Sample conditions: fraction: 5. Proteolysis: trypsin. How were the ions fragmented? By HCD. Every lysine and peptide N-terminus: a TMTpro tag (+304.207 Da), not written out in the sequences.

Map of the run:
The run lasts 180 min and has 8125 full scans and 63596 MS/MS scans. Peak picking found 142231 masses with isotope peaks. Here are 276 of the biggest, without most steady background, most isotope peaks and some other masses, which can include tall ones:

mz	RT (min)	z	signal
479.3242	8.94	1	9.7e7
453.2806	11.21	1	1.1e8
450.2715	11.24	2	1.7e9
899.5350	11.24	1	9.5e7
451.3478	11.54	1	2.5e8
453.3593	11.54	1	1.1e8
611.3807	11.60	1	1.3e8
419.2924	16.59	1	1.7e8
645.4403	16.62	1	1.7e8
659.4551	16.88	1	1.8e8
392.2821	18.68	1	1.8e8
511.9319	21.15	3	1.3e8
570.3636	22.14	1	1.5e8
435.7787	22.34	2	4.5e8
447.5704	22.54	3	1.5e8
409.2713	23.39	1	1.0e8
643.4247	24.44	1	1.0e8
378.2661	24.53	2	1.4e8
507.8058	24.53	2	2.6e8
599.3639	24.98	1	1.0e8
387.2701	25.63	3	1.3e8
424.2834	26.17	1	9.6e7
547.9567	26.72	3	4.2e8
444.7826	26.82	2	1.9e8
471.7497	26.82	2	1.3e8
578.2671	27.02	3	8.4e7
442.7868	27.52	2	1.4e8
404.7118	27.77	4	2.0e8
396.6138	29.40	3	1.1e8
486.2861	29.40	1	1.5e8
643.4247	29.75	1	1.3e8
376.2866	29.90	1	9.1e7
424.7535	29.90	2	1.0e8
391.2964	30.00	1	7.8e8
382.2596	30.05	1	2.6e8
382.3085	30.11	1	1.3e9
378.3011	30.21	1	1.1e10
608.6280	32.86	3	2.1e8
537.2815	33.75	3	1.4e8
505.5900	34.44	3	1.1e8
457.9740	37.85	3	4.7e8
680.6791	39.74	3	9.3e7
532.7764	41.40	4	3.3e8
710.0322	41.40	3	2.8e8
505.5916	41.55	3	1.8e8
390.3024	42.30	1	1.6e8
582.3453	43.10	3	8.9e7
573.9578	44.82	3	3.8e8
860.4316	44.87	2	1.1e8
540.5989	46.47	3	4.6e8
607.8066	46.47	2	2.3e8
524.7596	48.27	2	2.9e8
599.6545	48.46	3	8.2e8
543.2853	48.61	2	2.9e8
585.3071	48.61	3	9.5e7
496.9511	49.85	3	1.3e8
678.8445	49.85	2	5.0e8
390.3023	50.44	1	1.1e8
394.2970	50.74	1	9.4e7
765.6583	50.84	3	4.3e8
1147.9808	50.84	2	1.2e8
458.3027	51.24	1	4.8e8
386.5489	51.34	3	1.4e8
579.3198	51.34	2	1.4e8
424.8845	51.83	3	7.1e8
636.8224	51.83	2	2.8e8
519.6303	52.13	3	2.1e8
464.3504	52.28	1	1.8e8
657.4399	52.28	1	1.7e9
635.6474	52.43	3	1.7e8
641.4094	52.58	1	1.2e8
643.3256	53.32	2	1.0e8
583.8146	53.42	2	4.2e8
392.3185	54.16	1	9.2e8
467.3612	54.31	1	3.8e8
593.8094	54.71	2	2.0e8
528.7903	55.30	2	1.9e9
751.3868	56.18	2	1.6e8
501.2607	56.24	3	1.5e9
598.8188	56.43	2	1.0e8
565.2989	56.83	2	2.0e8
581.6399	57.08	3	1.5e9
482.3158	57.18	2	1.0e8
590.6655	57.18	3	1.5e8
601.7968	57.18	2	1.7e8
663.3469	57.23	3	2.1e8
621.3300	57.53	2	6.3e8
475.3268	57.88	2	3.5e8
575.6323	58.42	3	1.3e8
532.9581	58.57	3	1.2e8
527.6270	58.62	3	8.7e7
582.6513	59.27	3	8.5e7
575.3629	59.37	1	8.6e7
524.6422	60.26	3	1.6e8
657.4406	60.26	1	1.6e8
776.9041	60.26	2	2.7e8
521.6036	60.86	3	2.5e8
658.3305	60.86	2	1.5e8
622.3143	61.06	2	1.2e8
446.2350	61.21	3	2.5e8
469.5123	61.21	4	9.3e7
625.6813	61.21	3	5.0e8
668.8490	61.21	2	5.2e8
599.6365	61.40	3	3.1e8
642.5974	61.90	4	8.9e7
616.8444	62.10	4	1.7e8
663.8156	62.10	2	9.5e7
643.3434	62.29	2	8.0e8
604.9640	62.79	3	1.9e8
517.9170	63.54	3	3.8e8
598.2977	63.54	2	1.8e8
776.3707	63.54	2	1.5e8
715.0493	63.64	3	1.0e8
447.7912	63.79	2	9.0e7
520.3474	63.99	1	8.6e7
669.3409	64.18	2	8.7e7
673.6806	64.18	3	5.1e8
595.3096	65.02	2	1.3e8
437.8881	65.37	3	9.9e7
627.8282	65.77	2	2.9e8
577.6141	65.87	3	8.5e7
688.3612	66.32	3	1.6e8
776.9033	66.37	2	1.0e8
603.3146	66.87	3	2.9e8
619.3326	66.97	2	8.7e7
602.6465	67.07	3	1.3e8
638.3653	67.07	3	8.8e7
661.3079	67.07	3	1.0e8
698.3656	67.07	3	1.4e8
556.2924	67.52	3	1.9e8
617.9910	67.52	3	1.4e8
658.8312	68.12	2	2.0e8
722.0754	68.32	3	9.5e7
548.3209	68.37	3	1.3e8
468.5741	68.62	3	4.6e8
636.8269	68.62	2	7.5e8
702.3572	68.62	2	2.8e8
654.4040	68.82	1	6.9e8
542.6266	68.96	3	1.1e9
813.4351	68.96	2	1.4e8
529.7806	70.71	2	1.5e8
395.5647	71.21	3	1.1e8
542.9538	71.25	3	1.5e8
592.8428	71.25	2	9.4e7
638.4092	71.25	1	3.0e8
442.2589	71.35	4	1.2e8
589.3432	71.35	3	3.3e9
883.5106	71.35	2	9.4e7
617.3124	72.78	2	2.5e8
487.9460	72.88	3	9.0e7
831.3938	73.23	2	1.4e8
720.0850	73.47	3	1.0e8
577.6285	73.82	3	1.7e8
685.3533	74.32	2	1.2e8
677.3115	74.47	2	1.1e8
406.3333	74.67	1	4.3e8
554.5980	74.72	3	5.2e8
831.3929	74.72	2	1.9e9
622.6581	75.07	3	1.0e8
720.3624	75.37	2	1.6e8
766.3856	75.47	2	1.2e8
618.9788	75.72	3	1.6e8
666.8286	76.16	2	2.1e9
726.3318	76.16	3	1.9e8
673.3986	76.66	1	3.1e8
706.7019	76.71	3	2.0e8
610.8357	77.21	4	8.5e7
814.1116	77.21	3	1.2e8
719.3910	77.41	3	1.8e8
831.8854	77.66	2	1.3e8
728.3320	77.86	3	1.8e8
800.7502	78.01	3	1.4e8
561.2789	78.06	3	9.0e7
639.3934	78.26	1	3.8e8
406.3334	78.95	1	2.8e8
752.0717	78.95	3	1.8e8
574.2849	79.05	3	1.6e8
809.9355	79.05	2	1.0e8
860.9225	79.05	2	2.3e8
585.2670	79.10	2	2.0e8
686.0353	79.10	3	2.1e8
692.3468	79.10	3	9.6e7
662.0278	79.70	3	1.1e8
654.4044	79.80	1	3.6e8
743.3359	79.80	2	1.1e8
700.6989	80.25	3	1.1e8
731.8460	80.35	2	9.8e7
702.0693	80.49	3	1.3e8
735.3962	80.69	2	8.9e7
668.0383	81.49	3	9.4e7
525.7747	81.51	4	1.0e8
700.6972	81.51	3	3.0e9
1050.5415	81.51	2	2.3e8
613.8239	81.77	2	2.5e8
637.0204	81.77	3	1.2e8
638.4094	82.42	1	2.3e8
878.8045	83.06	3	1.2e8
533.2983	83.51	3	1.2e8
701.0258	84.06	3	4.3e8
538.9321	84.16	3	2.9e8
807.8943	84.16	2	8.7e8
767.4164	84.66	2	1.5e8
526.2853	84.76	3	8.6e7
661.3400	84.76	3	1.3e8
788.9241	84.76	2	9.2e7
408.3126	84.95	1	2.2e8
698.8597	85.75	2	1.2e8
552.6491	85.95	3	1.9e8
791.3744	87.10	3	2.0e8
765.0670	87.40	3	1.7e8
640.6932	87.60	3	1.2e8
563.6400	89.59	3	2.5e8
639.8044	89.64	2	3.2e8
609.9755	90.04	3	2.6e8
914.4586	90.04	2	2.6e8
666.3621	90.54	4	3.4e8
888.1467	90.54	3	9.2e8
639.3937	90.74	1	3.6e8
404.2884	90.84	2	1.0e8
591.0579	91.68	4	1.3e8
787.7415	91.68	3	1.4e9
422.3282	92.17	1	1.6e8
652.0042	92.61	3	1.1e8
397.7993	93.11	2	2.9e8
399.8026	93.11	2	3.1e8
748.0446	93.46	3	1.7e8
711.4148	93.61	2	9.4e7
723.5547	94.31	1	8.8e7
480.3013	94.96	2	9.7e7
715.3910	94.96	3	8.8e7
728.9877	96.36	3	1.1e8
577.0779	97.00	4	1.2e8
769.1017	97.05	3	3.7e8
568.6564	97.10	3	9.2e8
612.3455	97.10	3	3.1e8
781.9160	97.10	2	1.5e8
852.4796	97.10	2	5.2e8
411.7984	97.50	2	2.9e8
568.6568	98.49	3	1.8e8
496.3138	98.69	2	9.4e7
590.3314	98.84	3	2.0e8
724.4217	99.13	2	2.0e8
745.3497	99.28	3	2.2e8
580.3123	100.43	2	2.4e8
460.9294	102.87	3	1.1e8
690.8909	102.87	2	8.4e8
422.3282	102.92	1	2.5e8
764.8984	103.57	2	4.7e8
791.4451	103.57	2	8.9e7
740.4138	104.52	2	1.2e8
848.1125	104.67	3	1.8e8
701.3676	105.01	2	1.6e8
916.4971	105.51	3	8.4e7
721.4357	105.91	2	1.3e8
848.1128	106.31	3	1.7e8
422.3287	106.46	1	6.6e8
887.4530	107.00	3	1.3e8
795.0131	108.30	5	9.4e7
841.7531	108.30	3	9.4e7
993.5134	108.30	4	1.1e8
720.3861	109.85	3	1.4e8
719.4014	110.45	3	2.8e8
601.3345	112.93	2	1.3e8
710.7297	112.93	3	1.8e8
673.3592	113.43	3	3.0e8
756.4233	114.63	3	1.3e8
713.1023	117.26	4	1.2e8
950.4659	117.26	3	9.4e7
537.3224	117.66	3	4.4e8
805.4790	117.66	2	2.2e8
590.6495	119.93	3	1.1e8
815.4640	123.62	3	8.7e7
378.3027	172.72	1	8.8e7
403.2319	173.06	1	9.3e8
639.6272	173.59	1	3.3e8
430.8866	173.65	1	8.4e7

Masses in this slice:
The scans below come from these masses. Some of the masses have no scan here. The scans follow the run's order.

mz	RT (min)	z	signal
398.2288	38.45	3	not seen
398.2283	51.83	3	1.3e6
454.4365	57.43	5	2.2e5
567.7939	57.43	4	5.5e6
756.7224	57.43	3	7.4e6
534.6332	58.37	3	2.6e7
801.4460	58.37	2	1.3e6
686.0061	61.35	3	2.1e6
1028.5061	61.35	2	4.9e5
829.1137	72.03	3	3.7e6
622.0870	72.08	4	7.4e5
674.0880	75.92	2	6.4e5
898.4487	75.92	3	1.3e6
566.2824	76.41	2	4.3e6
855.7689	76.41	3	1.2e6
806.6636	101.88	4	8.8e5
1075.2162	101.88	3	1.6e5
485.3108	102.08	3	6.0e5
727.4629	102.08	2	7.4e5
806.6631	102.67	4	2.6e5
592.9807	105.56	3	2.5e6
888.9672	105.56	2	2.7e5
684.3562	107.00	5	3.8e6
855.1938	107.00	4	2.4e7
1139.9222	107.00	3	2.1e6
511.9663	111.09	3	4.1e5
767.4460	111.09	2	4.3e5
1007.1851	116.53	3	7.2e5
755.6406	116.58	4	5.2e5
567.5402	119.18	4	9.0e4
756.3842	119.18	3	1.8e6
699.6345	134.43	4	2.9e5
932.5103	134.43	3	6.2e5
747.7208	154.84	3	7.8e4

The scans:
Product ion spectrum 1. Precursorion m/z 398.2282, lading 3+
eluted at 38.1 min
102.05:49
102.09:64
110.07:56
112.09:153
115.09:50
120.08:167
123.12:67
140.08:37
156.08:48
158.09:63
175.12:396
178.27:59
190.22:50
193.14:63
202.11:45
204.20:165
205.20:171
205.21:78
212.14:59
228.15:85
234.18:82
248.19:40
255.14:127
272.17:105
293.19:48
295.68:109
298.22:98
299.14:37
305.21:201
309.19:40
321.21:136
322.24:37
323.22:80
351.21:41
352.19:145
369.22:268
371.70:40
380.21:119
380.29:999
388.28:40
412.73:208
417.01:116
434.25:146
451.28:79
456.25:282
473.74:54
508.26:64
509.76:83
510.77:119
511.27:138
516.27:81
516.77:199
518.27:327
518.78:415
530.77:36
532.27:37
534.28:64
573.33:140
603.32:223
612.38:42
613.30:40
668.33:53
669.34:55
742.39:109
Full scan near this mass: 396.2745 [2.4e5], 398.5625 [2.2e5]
Candidate peptides:
1) ERFSPPR 99%
What each peak is:
102.05	immonium E
112.09	immonium R-NH3
120.08	immonium F
158.09	y1-NH3
175.12	y1
255.14	y2-NH3
272.17	y2
295.68	b2^2+
305.21	intact tag
351.21	y3-H2O
352.19	y3-NH3
369.22	y3
371.70	y6-NH3^2+
380.21	y6^2+
412.73	b4^2+
434.25	b1
456.25	y4
573.33	b2-NH3
603.32	y5
742.39	y6-NH3

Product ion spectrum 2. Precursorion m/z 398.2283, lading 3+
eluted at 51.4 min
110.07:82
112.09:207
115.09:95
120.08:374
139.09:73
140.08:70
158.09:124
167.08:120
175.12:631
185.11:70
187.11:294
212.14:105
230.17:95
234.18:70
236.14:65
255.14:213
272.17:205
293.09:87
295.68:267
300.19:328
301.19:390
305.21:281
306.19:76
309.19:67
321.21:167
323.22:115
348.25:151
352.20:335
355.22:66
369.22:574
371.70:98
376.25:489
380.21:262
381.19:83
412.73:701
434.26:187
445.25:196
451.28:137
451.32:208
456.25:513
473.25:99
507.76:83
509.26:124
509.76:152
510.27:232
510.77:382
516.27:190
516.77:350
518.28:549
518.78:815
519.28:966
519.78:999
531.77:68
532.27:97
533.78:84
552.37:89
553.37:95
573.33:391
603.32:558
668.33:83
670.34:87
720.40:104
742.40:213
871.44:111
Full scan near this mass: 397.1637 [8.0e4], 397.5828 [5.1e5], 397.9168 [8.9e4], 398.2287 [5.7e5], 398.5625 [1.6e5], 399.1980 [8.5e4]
Same precursor as scan 1, but 13 min later. The peaks in common include scan 1's b2^2+, b4^2+, y1, y2, y3, y4, y5 and y6^2+.
Candidate peptides:
1) ERFSPPR 99%
What each peak is:
112.09	immonium R-NH3
120.08	immonium F
158.09	y1-NH3
175.12	y1
185.11	y3^2+
255.14	y2-NH3
272.17	y2
295.68	b2^2+
305.21	intact tag
352.20	y3-NH3
369.22	y3
371.70	y6-NH3^2+
380.21	y6^2+
412.73	b4^2+
434.26	b1
456.25	y4
573.33	b2-NH3
603.32	y5
720.40	b3-NH3
742.40	y6-NH3

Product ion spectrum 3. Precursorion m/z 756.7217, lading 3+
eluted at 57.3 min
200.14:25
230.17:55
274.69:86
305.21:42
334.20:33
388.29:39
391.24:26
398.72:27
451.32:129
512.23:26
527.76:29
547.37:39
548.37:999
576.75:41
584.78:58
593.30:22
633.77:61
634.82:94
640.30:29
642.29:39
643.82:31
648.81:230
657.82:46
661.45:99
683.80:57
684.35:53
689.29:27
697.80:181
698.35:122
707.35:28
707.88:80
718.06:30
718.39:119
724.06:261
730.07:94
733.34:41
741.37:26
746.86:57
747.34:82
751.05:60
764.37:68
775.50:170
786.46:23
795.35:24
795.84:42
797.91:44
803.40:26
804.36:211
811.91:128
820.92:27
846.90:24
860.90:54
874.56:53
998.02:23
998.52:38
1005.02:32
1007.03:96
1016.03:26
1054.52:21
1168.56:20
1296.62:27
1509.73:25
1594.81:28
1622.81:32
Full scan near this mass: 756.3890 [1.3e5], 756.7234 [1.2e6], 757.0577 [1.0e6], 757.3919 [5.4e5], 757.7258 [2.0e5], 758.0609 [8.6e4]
Candidate peptides:
1) HRS(ph)EEENQVNLPK 98%
What each peak is:
274.69	y2^2+
305.21	intact tag
334.20	b3-H3PO4^2+
398.72	b4-H3PO4^2+
451.32	y1
512.23	b5^2+
527.76	b6-H3PO4^2+
548.37	y2
576.75	b6^2+
584.78	b7-H3PO4^2+
633.77	b7^2+
648.81	b8-H3PO4^2+
661.45	y3
689.29	b8-NH3^2+
697.80	b8^2+
698.35	b9-H3PO4^2+
724.06	precursor-H3PO4^3+
747.34	b9^2+
751.05	precursor-NH3^3+
775.50	y4
795.35	b10-H2O^2+
795.84	b10-NH3^2+
804.36	b10^2+
811.91	b11-H3PO4^2+
860.90	b11^2+
874.56	y5
1054.52	b6-H3PO4
1168.56	b7-H3PO4
1296.62	b8-H3PO4
1509.73	b10-H3PO4
1622.81	b11-H3PO4

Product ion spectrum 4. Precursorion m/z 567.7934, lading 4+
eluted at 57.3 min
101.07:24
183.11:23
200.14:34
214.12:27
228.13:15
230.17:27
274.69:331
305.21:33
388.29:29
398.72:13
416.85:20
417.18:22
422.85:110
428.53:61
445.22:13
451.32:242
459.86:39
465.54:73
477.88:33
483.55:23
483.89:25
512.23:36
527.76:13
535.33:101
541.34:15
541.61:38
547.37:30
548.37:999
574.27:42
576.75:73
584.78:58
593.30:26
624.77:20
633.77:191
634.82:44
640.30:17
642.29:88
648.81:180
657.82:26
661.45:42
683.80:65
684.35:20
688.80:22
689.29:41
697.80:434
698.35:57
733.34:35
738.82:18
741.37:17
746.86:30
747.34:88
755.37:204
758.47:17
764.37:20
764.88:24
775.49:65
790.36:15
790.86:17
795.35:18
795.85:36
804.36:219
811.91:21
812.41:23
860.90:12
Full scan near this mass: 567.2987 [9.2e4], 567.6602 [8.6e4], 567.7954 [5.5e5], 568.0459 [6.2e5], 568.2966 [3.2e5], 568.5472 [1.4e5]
Same neutral mass as scan 3, in a different charge state and at about the same time. The peaks in common include that scan's b9^2+, b10^2+, b11^2+, y1, y2, y2^2+, y3 and y4.
Candidate peptides:
1) HRS(ph)EEENQVNLPK 95%
What each peak is:
101.07	immonium Q
200.14	internal-QV-CO
214.12	internal-VN
228.13	internal-QV
274.69	y2^2+
305.21	intact tag
398.72	b4-H3PO4^2+
422.85	b7^3+
451.32	y1
465.54	b8^3+
512.23	b5^2+
527.76	b6-H3PO4^2+
548.37	y2
574.27	b11^3+
576.75	b6^2+
584.78	b7-H3PO4^2+
624.77	b7-H2O^2+
633.77	b7^2+
648.81	b8-H3PO4^2+
661.45	y3
688.80	b8-H2O^2+
689.29	b8-NH3^2+
697.80	b8^2+
698.35	b9-H3PO4^2+
738.82	b9-NH3^2+
747.34	b9^2+
755.37	b10-H3PO4^2+
758.47	y4-NH3
775.49	y4
795.35	b10-H2O^2+
795.85	b10-NH3^2+
804.36	b10^2+
811.91	b11-H3PO4^2+
812.41	b11-H3PO4^2+ isotope
860.90	b11^2+

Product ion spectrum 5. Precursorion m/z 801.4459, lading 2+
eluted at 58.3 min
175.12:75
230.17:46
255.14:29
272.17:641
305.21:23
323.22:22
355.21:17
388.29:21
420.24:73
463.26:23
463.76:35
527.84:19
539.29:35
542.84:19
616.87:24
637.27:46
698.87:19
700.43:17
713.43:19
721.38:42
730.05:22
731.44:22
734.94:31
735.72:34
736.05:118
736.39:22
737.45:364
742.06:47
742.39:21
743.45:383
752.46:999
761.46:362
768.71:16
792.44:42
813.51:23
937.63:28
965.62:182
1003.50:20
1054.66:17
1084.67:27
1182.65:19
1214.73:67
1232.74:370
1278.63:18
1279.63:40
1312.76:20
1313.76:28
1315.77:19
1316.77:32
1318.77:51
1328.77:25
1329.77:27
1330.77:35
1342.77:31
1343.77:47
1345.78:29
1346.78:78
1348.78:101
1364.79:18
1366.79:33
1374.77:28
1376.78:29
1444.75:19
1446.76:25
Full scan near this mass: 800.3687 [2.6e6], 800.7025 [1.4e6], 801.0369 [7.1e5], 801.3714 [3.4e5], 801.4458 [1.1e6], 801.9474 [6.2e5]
Candidate peptides:
1) DLKPST(ph)PR 98%
What each peak is:
175.12	y1
255.14	y2-NH3
272.17	y2
305.21	intact tag
355.21	y3-H3PO4
420.24	b1
539.29	y5-H3PO4
542.84	y7-H3PO4^2+
616.87	b6-H3PO4^2+
637.27	y5
752.46	precursor-H3PO4^2+
792.44	precursor-H2O^2+
937.63	a3
965.62	b3
1084.67	y7-H3PO4
1182.65	y7
1232.74	b6-H3PO4

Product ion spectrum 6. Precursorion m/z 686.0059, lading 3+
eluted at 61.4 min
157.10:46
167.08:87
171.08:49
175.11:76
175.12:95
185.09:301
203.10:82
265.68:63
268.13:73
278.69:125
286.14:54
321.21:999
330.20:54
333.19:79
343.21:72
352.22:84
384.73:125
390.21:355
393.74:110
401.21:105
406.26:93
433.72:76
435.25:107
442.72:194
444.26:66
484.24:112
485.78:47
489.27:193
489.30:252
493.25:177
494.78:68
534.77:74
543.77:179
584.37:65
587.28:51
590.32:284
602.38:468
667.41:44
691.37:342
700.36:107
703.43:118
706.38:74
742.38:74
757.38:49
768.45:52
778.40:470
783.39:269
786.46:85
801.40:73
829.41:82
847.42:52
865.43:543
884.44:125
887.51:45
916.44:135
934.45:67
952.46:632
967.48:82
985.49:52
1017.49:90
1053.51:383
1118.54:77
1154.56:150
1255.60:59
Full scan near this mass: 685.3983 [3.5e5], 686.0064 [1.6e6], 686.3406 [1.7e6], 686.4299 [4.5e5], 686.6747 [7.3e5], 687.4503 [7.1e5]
Candidate peptides:
1) TT(ph)ITTTTSSSTTVGSAR 95%
What each peak is:
157.10	internal-VG
175.11	internal-TT-CO
175.12	y1
185.09	internal-TT-H2O
203.10	internal-TT
333.19	y3
390.21	y4
406.26	b1
489.27	y5
489.30	b2-H3PO4
587.28	b2
590.32	y6
602.38	b3-H3PO4
691.37	y7
700.36	b3
703.43	b4-H3PO4
778.40	y8
783.39	b4-H2O
801.40	b4
847.42	y9-H2O
865.43	y9
884.44	b5-H2O
934.45	y10-H2O
952.46	y10
985.49	b6-H2O
1053.51	y11
1154.56	y12
1255.60	y13

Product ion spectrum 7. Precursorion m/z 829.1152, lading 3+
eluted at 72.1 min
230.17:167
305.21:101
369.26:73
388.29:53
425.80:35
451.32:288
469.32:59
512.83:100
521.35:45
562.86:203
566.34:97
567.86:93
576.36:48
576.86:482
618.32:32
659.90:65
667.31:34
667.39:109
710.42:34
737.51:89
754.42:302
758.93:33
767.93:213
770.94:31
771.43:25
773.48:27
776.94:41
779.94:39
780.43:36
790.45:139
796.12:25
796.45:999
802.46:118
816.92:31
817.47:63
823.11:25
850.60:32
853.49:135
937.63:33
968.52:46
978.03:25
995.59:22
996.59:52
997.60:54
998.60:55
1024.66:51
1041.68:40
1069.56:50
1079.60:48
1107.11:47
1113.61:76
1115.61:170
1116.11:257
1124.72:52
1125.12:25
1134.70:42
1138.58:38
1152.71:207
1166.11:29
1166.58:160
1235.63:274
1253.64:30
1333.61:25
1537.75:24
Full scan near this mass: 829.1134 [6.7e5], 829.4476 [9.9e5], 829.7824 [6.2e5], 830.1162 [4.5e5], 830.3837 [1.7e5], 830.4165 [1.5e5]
Candidate peptides:
1) KLSSQPS(ph)TDVSTDK 99%
What each peak is:
305.21	intact tag
369.26	b1^2+
425.80	b2^2+
451.32	y1
469.32	b3^2+
512.83	b4^2+
566.34	y2
567.86	b5-H2O^2+
576.86	b5^2+
618.32	y9-H3PO4^2+
659.90	b7-H3PO4^2+
667.31	y9^2+
667.39	y3
710.42	b8-H3PO4^2+
737.51	b1
754.42	y4
767.93	b9-H3PO4^2+
796.45	precursor-H3PO4^3+
816.92	b9^2+
817.47	b10-H3PO4^2+
823.11	precursor-H2O^3+
850.60	b2
853.49	y5
937.63	b3
968.52	y6
1024.66	b4
1069.56	y7
1124.72	a5
1134.70	b5-H2O
1138.58	y8-H3PO4
1152.71	b5
1235.63	y9-H3PO4
1333.61	y9
1537.75	y12-H3PO4

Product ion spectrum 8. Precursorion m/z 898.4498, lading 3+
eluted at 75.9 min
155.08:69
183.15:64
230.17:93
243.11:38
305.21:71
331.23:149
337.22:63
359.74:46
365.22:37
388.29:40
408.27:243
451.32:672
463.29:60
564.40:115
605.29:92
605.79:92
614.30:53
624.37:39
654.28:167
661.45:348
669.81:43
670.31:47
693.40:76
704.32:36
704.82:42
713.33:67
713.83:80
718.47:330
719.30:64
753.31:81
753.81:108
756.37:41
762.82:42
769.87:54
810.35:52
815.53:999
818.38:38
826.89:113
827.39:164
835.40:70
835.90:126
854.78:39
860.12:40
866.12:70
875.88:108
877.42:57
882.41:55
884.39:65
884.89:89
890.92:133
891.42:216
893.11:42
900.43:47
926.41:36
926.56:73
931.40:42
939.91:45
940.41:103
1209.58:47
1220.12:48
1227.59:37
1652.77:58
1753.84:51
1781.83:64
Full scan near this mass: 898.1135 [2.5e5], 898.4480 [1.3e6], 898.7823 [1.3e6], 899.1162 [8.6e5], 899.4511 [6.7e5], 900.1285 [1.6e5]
Candidate peptides:
1) YRS(ph)QSGEDESLNQPGPIK 50%
2) YRSQS(ph)GEDESLNQPGPIK 40%
What each peak is (top candidate):
155.08	internal-PG
243.11	internal-NQ
305.21	intact tag
331.23	y3^2+
359.74	y4^2+
365.22	internal-PGPI
408.27	y5^2+
451.32	y1
564.40	y2
605.29	b8-H3PO4^2+
605.79	b8-H3PO4^2+ isotope
624.37	b2
654.28	b8^2+
661.45	y3
669.81	b9-H3PO4^2+
670.31	b9-H3PO4^2+ isotope
693.40	b3-H3PO4
713.33	b10-H3PO4^2+
713.83	b10-H3PO4^2+ isotope
718.47	y4
753.31	b10-H2O^2+
753.81	b10-H2O^2+ isotope
769.87	b11-H3PO4^2+
815.53	y5
826.89	b12-H3PO4^2+
827.39	b12-H3PO4^2+ isotope
875.88	b12^2+
890.92	b13-H3PO4^2+
891.42	b13-H3PO4^2+ isotope
926.56	y6-NH3
931.40	b13-NH3^2+
939.91	b13^2+
1209.58	b8-H3PO4
1652.77	b12-H3PO4

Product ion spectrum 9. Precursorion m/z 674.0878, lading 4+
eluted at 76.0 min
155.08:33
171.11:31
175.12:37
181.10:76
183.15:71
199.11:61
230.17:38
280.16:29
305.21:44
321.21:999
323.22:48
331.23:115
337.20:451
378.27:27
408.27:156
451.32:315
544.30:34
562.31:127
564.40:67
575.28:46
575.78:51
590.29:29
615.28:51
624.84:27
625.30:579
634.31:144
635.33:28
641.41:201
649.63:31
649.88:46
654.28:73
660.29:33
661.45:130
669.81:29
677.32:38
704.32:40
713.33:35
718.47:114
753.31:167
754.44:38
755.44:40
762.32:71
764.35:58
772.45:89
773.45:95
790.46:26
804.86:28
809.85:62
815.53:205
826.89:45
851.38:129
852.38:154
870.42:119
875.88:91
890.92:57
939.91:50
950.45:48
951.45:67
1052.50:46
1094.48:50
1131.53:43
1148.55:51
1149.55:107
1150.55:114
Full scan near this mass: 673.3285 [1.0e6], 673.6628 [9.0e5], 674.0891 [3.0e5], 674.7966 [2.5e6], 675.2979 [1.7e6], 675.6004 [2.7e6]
Candidate peptides:
1) YRSQS(ph)GEDESLNQPGPIK 70%
2) YRS(ph)QSGEDESLNQPGPIK 20%
What each peak is (top candidate):
305.21	intact tag
331.23	y3^2+
408.27	y5^2+
451.32	y1
564.40	y2
654.28	b8^2+
661.45	y3
669.81	b9-H3PO4^2+
713.33	b10-H3PO4^2+
718.47	y4
753.31	b10-H2O^2+
762.32	b10^2+
809.85	b11-H2O^2+
815.53	y5
826.89	b12-H3PO4^2+
875.88	b12^2+
890.92	b13-H3PO4^2+
939.91	b13^2+

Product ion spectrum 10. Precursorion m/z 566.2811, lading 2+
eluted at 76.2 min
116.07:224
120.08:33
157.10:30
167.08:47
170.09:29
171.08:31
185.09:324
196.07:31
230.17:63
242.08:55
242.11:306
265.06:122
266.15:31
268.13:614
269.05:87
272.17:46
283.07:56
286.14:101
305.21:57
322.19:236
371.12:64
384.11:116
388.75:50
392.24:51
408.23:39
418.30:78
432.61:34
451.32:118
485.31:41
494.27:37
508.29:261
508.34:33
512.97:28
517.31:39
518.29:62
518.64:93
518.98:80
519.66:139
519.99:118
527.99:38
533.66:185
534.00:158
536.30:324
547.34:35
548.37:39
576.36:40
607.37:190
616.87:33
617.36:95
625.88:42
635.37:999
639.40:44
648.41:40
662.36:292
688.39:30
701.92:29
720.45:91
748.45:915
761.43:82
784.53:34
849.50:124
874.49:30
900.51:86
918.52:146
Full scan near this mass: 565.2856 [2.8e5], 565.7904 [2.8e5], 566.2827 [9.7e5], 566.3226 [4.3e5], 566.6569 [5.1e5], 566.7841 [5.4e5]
Candidate peptides:
1) SGSVLTS(ph)P 99%
What each peak is:
116.07	y1
185.09	y2-H3PO4
265.06	y2-H2O
269.05	internal-TS(ph)
283.07	y2
286.14	y3-H3PO4
305.21	intact tag
384.11	y3
392.24	b1
518.29	b3-H2O
536.30	b3
607.37	a4
617.36	b4-H2O
635.37	b4
720.45	a5
748.45	b5
849.50	b6
918.52	b7-H3PO4

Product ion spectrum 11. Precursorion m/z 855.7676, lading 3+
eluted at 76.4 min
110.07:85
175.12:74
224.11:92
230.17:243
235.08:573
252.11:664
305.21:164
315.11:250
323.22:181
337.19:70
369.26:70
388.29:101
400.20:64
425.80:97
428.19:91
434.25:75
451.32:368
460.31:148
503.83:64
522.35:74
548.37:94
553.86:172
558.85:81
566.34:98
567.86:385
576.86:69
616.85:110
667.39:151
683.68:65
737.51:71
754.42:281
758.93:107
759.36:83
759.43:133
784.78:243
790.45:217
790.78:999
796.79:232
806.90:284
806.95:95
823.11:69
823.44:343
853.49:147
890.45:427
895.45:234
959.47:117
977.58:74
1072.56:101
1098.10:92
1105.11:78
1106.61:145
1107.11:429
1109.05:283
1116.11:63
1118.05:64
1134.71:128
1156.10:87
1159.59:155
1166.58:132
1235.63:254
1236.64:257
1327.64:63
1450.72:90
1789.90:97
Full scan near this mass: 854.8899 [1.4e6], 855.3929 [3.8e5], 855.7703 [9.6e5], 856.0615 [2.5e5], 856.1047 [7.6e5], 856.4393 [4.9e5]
Compared with scan 7, the neutral mass is about 79.96 Da heavier. Shared peaks include scan 7's b1, b1^2+, b2^2+, y1, y2, y3, y4 and y5. Shifted by that mass, divided by the ion's charge: scan 7's b5^2+ to 616.85.
Candidate peptides:
1) KLS(ph)SQPS(ph)TDVSTDK 60%
2) KLS(ph)SQPST(ph)DVSTDK 35%
What each peak is (top candidate):
305.21	intact tag
369.26	b1^2+
425.80	b2^2+
451.32	y1
460.31	b3-H3PO4^2+
503.83	b4-H3PO4^2+
566.34	y2
567.86	b5-H3PO4^2+
616.85	b5^2+
667.39	y3
737.51	b1
754.42	y4
823.11	precursor-H3PO4^3+
853.49	y5
1134.71	b5-H3PO4
1235.63	y9-H3PO4
1236.64	y9-H3PO4 isotope
1450.72	y11-H3PO4

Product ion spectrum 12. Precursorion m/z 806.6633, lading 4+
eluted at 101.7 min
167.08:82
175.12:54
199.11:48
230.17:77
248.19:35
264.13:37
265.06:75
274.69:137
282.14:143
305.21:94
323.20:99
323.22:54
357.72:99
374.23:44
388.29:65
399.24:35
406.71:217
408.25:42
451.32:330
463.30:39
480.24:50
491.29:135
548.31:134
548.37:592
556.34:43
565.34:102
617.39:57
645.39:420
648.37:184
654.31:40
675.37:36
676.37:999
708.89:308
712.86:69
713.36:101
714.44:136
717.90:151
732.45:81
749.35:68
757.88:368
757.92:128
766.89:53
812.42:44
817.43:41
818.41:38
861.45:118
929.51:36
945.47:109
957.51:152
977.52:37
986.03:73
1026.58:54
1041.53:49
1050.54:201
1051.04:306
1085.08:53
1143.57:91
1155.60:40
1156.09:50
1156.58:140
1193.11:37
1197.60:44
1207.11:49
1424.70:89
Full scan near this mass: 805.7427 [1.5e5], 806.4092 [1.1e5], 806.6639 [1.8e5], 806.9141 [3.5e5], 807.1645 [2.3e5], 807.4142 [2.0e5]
Candidate peptides:
1) WGQPPSPTPVPRPPDADPNTPS(ph)PK 99%
What each peak is:
199.11	internal-PT
264.13	internal-PPS-H2O
265.06	internal-PS(ph)
274.69	y2^2+
282.14	internal-PPS
305.21	intact tag
357.72	y4-H3PO4^2+
406.71	y4^2+
408.25	y5-H3PO4^2+
451.32	y1
463.30	a1
480.24	internal-PPSPT
491.29	b1
548.31	b2
548.37	y2
617.39	y3-H3PO4
648.37	a3
676.37	b3
714.44	y4-H3PO4
812.42	y4
929.51	a6
957.51	b6
986.03	y16-H3PO4^2+
1026.58	y7-H3PO4
1041.53	b17-H2O^2+
1050.54	b17^2+
1051.04	b17^2+ isotope
1085.08	y18-H3PO4^2+
1155.60	b8
1156.09	b19^2+
1197.60	b20-H2O^2+

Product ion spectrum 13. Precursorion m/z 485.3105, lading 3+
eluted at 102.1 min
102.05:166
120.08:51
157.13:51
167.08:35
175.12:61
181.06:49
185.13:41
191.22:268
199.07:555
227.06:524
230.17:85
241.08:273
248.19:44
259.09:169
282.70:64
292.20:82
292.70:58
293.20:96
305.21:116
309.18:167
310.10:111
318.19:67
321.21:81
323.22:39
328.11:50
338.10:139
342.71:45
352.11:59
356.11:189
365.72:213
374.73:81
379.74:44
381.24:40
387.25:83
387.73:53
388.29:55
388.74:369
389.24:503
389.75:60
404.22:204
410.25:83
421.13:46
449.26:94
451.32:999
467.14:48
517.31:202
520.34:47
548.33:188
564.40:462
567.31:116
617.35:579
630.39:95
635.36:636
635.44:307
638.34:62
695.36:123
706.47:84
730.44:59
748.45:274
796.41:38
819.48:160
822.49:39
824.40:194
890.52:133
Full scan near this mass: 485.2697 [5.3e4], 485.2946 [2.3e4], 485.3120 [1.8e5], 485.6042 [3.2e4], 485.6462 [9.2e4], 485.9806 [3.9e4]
Candidate peptides:
1) SGVSLAALK 99%
What each peak is:
282.70	y2^2+
305.21	intact tag
449.26	b2
451.32	y1
520.34	a3
548.33	b3
564.40	y2
617.35	b4-H2O
635.36	b4
635.44	y3
706.47	y4
730.44	b5-H2O
748.45	b5
819.48	b6
890.52	b7

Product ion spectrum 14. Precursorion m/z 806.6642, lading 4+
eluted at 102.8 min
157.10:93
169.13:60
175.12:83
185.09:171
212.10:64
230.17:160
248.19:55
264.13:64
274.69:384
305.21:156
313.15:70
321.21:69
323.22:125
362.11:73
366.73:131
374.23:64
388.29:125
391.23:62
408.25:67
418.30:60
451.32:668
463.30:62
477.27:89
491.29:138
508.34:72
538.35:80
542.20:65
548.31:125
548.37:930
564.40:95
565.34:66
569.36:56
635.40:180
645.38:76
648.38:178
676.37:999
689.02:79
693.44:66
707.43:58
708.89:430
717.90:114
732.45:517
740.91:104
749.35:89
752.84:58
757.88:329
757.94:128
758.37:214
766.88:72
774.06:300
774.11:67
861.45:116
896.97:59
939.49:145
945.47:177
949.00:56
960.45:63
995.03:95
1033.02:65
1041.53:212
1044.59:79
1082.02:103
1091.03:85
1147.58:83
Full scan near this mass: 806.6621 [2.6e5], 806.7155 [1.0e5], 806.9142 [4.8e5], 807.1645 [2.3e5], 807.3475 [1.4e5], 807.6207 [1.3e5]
The same precursor as scan 12. A modification may sit on another residue here, which would move the fragments between the two sites. Recurring here: that scan's b1, b2, b3, y1, y2 and y2^2+.
Candidate peptides:
1) WGQPPS(ph)PTPVPRPPDADPNTPSPK 80%
2) WGQPPSPT(ph)PVPRPPDADPNTPSPK 15%
What each peak is (top candidate):
157.10	internal-PS-CO
185.09	internal-PS
212.10	internal-PN
274.69	y2^2+
305.21	intact tag
313.15	internal-PNT
362.11	internal-PPS(ph)
366.73	y4^2+
408.25	y5-H2O^2+
451.32	y1
463.30	a1
491.29	b1
548.31	b2
548.37	y2
635.40	y3
648.38	a3
676.37	b3
732.45	y4
896.97	y14^2+
939.49	b6-H3PO4
995.03	y16^2+
1041.53	b17-H3PO4^2+
1044.59	y7

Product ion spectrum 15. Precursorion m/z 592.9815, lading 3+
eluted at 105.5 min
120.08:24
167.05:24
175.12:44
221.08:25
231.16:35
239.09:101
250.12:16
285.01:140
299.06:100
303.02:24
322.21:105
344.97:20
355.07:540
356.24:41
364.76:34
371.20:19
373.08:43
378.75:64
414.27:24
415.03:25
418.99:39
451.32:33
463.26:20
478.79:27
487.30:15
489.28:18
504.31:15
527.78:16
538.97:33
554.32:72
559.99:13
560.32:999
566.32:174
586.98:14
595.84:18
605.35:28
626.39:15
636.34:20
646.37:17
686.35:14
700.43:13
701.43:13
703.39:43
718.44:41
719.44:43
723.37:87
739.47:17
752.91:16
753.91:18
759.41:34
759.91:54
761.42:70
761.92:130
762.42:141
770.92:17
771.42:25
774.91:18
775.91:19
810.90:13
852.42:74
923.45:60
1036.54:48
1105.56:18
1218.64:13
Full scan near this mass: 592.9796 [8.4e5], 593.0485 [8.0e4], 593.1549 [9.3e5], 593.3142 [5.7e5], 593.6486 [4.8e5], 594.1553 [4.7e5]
Candidate peptides:
1) RLS(ph)LAESFTNVR 99%
What each peak is:
120.08	immonium F
175.12	y1
231.16	b1^2+
322.21	b3-H3PO4^2+
371.20	b3^2+
378.75	b4-H3PO4^2+
414.27	b5-H3PO4^2+
463.26	b5^2+
478.79	b6-H3PO4^2+
489.28	y4
527.78	b6^2+
560.32	precursor-H3PO4^3+
586.98	precursor-H2O^3+
595.84	b8-H3PO4^2+
636.34	y5
646.37	b9-H3PO4^2+
686.35	b9-H2O^2+
703.39	b10-H3PO4^2+
723.37	y6
752.91	b11-H3PO4^2+
852.42	y7
923.45	y8
1036.54	y9
1105.56	y10-H3PO4
1218.64	y11-H3PO4

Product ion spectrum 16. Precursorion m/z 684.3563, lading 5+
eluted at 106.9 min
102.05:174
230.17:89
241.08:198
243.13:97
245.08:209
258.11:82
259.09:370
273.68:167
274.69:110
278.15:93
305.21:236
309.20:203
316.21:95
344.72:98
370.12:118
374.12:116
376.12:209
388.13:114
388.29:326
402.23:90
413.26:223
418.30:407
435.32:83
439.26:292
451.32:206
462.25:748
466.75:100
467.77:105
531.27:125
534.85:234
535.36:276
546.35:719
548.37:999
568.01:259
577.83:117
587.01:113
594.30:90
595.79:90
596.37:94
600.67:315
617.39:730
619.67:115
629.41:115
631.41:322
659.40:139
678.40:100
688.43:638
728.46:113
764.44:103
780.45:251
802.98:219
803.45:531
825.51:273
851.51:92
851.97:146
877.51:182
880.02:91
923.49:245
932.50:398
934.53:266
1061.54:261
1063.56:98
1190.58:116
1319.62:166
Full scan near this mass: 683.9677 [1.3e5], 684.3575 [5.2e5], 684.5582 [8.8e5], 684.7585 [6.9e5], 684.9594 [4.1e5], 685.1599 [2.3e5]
Candidate peptides:
1) LQAADEEEELEGPPSYKPPT(ph)PK 99%
What each peak is:
102.05	immonium E
241.08	internal-EE-H2O
243.13	internal-EL
245.08	internal-DE
258.11	internal-AAD
259.09	internal-EE
274.69	y2^2+
305.21	intact tag
316.21	y3-H3PO4^2+
370.12	internal-EEE-H2O
374.12	internal-DEE
376.12	internal-PPT(ph)
388.13	internal-EEE
413.26	y5-H3PO4^2+
418.30	b1
451.32	y1
462.25	y5^2+
546.35	b2
548.37	y2
596.37	internal-YK
600.67	y10^3+
617.39	b3
619.67	y11^3+
629.41	y6-H3PO4^2+
631.41	y3-H3PO4
678.40	y6^2+
688.43	b4
728.46	y4-H3PO4
780.45	internal-PSYK
802.98	y9-H3PO4^2+
803.45	b5
825.51	y5-H3PO4
851.51	y10-H3PO4^2+
851.97	y9^2+
877.51	internal-PPSYK
880.02	y11-H3PO4^2+
923.49	y5
932.50	b6
1061.54	b7
1190.58	b8
1319.62	b9

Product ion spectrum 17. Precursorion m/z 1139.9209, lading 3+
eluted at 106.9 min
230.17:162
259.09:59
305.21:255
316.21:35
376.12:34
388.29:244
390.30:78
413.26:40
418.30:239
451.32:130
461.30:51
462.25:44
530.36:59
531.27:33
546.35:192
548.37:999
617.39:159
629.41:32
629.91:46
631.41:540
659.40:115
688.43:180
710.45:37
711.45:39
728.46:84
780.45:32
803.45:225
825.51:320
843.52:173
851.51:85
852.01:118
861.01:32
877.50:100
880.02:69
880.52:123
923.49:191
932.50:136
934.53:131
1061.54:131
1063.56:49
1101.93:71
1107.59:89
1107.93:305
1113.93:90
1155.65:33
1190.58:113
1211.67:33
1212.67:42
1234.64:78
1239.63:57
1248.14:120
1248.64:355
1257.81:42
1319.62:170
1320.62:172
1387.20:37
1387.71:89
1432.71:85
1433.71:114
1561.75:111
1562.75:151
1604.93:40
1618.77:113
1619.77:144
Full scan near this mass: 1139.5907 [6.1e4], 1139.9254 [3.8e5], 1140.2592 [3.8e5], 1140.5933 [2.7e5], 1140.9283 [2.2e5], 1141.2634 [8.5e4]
Same neutral mass as scan 16, at another charge and at about the same time. Recurring here: scan 16's b6, b7, b8, b9, y1, y2, y5 and y5^2+.
Candidate peptides:
1) LQAADEEEELEGPPSYKPPT(ph)PK 99%
What each peak is:
259.09	internal-EE
305.21	intact tag
316.21	y3-H3PO4^2+
376.12	internal-PPT(ph)
390.30	a1
413.26	y5-H3PO4^2+
418.30	b1
451.32	y1
462.25	y5^2+
530.36	y2-H2O
546.35	b2
548.37	y2
617.39	b3
629.41	y6-H3PO4^2+
629.91	y6-H3PO4^2+ isotope
631.41	y3-H3PO4
688.43	b4
728.46	y4-H3PO4
780.45	internal-PSYK
803.45	b5
825.51	y5-H3PO4
851.51	y10-H3PO4^2+
852.01	y10-H3PO4^2+ isotope
877.50	internal-PPSYK
880.02	y11-H3PO4^2+
880.52	y11-H3PO4^2+ isotope
923.49	y5
932.50	b6
1061.54	b7
1190.58	b8
1239.63	b17-NH3^2+
1248.14	b17^2+
1257.81	y6-H3PO4
1319.62	b9
1320.62	b9 isotope
1387.71	y20-H3PO4^2+
1432.71	b10
1433.71	b10 isotope
1561.75	b11
1562.75	b11 isotope
1618.77	b12
1619.77	b12 isotope

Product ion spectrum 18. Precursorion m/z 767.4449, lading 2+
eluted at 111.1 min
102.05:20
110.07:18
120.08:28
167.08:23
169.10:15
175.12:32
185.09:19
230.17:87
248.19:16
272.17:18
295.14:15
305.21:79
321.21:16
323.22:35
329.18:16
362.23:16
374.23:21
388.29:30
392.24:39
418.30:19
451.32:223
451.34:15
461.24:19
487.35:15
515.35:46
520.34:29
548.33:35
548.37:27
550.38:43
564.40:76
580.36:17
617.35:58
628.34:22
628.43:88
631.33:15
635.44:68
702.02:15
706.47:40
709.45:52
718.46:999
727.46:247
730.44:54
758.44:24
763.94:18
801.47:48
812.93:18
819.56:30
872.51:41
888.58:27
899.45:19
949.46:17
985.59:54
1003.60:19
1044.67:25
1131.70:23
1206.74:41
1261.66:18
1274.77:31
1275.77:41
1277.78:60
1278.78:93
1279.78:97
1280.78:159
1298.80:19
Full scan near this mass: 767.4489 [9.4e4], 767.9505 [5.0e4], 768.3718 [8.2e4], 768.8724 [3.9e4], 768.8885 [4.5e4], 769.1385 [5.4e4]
Compared with scan 13, the neutral mass is about 79.97 Da heavier. Shared peaks include that scan's b3, y1, y2, y3 and y4. Shifted by that mass: that scan's b6 to 899.45.
Candidate peptides:
1) SGVS(ph)LAALK 99%
What each peak is:
305.21	intact tag
392.24	b1
451.32	y1
520.34	a3
548.33	b3
564.40	y2
617.35	b4-H3PO4
635.44	y3
706.47	y4
718.46	precursor-H3PO4^2+
730.44	b5-H3PO4
758.44	precursor-H2O^2+
801.47	b6-H3PO4
819.56	y5
872.51	b7-H3PO4
888.58	y6-H3PO4
899.45	b6
985.59	b8-H3PO4
1044.67	y8-H3PO4

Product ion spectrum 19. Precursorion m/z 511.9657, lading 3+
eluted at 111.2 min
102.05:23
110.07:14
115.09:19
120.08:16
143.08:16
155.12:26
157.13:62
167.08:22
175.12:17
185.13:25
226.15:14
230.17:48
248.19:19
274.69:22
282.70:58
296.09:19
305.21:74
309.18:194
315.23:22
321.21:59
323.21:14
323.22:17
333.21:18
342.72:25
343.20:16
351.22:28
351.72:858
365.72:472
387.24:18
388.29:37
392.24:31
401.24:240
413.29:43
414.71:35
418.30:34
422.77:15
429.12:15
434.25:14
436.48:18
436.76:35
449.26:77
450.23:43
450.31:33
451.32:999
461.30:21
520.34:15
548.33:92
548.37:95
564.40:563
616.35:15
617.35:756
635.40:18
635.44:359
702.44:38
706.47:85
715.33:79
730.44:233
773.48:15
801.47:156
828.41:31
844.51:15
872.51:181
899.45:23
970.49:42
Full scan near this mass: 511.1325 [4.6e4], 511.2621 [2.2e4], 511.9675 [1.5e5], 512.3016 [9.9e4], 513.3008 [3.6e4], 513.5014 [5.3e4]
Same neutral mass as scan 18, at another charge and at about the same time. The peaks in common include that scan's b1, b3, b6, y1, y2, y3 and y4.
Candidate peptides:
1) SGVS(ph)LAALK 99%
What each peak is:
115.09	internal-AA-CO
143.08	internal-AA
157.13	internal-LA-CO
185.13	internal-LA
282.70	y2^2+
305.21	intact tag
392.24	b1
449.26	b2
451.32	y1
520.34	a3
548.33	b3
564.40	y2
617.35	b4-H3PO4
635.44	y3
706.47	y4
715.33	b4
730.44	b5-H3PO4
801.47	b6-H3PO4
828.41	b5
872.51	b7-H3PO4
899.45	b6
970.49	b7

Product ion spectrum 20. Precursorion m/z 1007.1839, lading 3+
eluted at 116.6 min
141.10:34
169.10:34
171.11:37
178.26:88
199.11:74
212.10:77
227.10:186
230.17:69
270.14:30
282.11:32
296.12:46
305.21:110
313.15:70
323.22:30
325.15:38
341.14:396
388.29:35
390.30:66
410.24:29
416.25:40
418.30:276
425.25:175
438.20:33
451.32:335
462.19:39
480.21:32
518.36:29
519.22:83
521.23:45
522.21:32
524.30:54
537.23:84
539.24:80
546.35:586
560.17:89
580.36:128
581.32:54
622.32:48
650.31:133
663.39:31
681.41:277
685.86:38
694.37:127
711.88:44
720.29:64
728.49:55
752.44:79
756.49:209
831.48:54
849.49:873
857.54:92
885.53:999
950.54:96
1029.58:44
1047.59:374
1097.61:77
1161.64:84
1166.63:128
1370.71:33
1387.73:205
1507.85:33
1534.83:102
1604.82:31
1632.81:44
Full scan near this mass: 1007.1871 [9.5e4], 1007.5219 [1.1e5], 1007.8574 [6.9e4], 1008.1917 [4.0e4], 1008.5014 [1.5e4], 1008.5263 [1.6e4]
Candidate peptides:
1) IQPLEPDS(ph)PTGLPENPTPATEK 95%
What each peak is:
141.10	internal-PA-CO
169.10	internal-PA
171.11	internal-GL
199.11	internal-PT
212.10	internal-NP
227.10	internal-EP
270.14	internal-TPA
305.21	intact tag
313.15	internal-NPT
341.14	internal-PEN
390.30	a1
416.25	y5-H2O^2+
418.30	b1
425.25	y5^2+
438.20	internal-PENP
451.32	y1
518.36	a2
524.30	y7^2+
539.24	internal-PENPT
546.35	b2
580.36	y2
581.32	y8^2+
663.39	y3-H2O
681.41	y3
685.86	y10-NH3^2+
694.37	y10^2+
728.49	a4
752.44	y4
756.49	b4
831.48	y5-H2O
849.49	y5
857.54	a5
885.53	b5
950.54	y6
1029.58	y7-H2O
1047.59	y7
1097.61	b7
1161.64	y8
1166.63	b8-H3PO4
1370.71	y10-NH3
1387.73	y10
1534.83	b12-H3PO4
1604.82	a12
1632.81	b12

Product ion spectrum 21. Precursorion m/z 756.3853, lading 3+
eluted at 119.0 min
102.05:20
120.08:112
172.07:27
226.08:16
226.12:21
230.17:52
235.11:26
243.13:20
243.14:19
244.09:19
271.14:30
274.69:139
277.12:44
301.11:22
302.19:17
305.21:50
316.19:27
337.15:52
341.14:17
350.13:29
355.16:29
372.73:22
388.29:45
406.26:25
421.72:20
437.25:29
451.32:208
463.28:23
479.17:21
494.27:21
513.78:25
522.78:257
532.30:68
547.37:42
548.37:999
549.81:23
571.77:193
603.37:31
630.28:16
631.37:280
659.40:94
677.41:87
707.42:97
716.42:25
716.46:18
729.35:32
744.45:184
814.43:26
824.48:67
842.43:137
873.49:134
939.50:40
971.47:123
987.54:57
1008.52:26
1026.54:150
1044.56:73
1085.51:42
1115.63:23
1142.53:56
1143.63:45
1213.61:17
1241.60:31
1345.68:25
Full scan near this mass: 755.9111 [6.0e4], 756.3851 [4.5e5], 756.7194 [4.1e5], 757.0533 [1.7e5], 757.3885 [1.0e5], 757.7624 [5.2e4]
Candidate peptides:
1) TGS(ph)VLENGVSDFEPK 99%
What each peak is:
102.05	immonium E
120.08	immonium F
172.07	internal-NG
226.08	internal-EN-H2O
243.13	internal-LE
244.09	internal-EN
271.14	internal-NGV
274.69	y2^2+
277.12	internal-FE
301.11	internal-ENG
305.21	intact tag
350.13	internal-SDF
406.26	b1
451.32	y1
463.28	b2
479.17	internal-SDFE
532.30	b3-H3PO4
548.37	y2
630.28	b3
631.37	b4-H3PO4
659.40	y3-H2O
677.41	y3
729.35	b4
744.45	b5-H3PO4
814.43	a5
824.48	y4
842.43	b5
873.49	b6-H3PO4
939.50	y5
971.47	b6
987.54	b7-H3PO4
1008.52	y6-H2O
1026.54	y6
1044.56	b8-H3PO4
1085.51	b7
1142.53	b8
1143.63	b9-H3PO4
1213.61	a9
1241.60	b9
1345.68	b11-H3PO4

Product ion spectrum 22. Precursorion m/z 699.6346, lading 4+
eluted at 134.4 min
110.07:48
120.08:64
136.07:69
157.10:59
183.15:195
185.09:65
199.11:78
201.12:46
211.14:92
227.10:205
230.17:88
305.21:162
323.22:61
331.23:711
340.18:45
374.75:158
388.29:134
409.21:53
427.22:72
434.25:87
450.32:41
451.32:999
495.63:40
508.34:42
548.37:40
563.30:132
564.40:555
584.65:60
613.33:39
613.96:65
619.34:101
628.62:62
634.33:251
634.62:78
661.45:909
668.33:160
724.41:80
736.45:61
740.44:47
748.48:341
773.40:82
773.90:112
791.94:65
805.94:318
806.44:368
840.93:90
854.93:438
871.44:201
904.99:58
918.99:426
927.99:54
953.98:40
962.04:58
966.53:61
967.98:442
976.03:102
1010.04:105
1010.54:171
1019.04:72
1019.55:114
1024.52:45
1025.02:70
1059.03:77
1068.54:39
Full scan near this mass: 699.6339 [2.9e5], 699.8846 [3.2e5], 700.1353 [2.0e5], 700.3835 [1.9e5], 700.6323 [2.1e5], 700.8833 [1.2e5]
Candidate peptides:
1) EEAPAS(ph)PLRPLYPQISPLK isolated at M+1 90%
What each peak is:
136.07	immonium Y
157.10	internal-SP-CO
183.15	internal-PL-CO
185.09	internal-SP
201.12	internal-IS
211.14	internal-PL
305.21	intact tag
331.23	y3^2+
374.75	y4^2+
434.25	b1
451.32	y1
563.30	b2
564.40	y2
619.34	b9-H3PO4^2+
634.33	b3
661.45	y3
668.33	b9^2+
724.41	b11-H3PO4^2+
740.44	internal-PLRPLY
748.48	y4
773.40	b11^2+
773.90	b11^2+ isotope
805.94	b12-H3PO4^2+
806.44	b12-H3PO4^2+ isotope
854.93	b12^2+
871.44	b6-H3PO4
1059.03	b16-NH3^2+

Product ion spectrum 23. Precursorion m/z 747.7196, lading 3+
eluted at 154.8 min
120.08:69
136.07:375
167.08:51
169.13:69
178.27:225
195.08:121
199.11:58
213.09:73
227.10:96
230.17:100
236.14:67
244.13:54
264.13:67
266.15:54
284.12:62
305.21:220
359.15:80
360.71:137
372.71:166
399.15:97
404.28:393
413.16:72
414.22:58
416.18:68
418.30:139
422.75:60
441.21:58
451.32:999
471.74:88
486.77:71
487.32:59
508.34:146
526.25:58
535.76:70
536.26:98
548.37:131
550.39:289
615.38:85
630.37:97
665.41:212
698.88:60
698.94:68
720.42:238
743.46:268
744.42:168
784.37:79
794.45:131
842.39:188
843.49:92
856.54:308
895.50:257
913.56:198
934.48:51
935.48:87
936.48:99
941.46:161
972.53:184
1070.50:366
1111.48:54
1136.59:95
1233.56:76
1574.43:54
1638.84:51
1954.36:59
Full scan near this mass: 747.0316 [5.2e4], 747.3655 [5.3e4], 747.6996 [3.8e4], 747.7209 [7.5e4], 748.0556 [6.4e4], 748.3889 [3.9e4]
Candidate peptides:
1) LS(ph)QEVEYLTEDVK 98%
What each peak is:
136.07	immonium Y
305.21	intact tag
418.30	b1
451.32	y1
487.32	b2-H3PO4
550.39	y2
615.38	b3-H3PO4
665.41	y3
744.42	b4-H3PO4
794.45	y4
842.39	b4
843.49	b5-H3PO4
895.50	y5
941.46	b5
972.53	b6-H3PO4
1070.50	b6
1233.56	b7
1638.84	y11-H2O

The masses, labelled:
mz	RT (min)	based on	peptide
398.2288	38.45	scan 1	ERFSPPR
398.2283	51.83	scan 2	ERFSPPR
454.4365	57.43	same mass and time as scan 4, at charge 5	HRS(ph)EEENQVNLPK
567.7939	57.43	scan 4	HRS(ph)EEENQVNLPK
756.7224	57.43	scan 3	HRS(ph)EEENQVNLPK
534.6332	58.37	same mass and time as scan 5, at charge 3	DLKPST(ph)PR
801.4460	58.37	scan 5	DLKPST(ph)PR
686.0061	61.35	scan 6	TT(ph)ITTTTSSSTTVGSAR
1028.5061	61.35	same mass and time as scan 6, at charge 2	TT(ph)ITTTTSSSTTVGSAR
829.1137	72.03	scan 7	KLSSQPS(ph)TDVSTDK
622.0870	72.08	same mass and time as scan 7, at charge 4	KLSSQPS(ph)TDVSTDK
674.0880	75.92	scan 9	YRSQS(ph)GEDESLNQPGPIK (site uncertain)
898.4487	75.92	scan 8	YRS(ph)QSGEDESLNQPGPIK (site uncertain)
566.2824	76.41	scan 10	SGSVLTS(ph)P
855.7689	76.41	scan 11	KLS(ph)SQPS(ph)TDVSTDK (site uncertain)
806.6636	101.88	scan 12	WGQPPSPTPVPRPPDADPNTPS(ph)PK
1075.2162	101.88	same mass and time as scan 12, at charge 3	WGQPPSPTPVPRPPDADPNTPS(ph)PK
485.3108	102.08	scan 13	SGVSLAALK
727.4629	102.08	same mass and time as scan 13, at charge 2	SGVSLAALK
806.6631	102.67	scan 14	WGQPPS(ph)PTPVPRPPDADPNTPSPK (site uncertain)
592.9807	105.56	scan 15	RLS(ph)LAESFTNVR
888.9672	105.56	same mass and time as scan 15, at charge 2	RLS(ph)LAESFTNVR
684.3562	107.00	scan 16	LQAADEEEELEGPPSYKPPT(ph)PK
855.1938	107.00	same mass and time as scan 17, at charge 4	LQAADEEEELEGPPSYKPPT(ph)PK
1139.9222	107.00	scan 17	LQAADEEEELEGPPSYKPPT(ph)PK
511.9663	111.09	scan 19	SGVS(ph)LAALK
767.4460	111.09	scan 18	SGVS(ph)LAALK
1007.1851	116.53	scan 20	IQPLEPDS(ph)PTGLPENPTPATEK
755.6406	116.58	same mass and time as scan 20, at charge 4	IQPLEPDS(ph)PTGLPENPTPATEK
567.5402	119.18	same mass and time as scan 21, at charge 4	TGS(ph)VLENGVSDFEPK
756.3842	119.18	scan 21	TGS(ph)VLENGVSDFEPK
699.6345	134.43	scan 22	EEAPAS(ph)PLRPLYPQISPLK isolated at M+1
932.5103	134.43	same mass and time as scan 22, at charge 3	EEAPAS(ph)PLRPLYPQISPLK isolated at M+1
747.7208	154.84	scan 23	LS(ph)QEVEYLTEDVK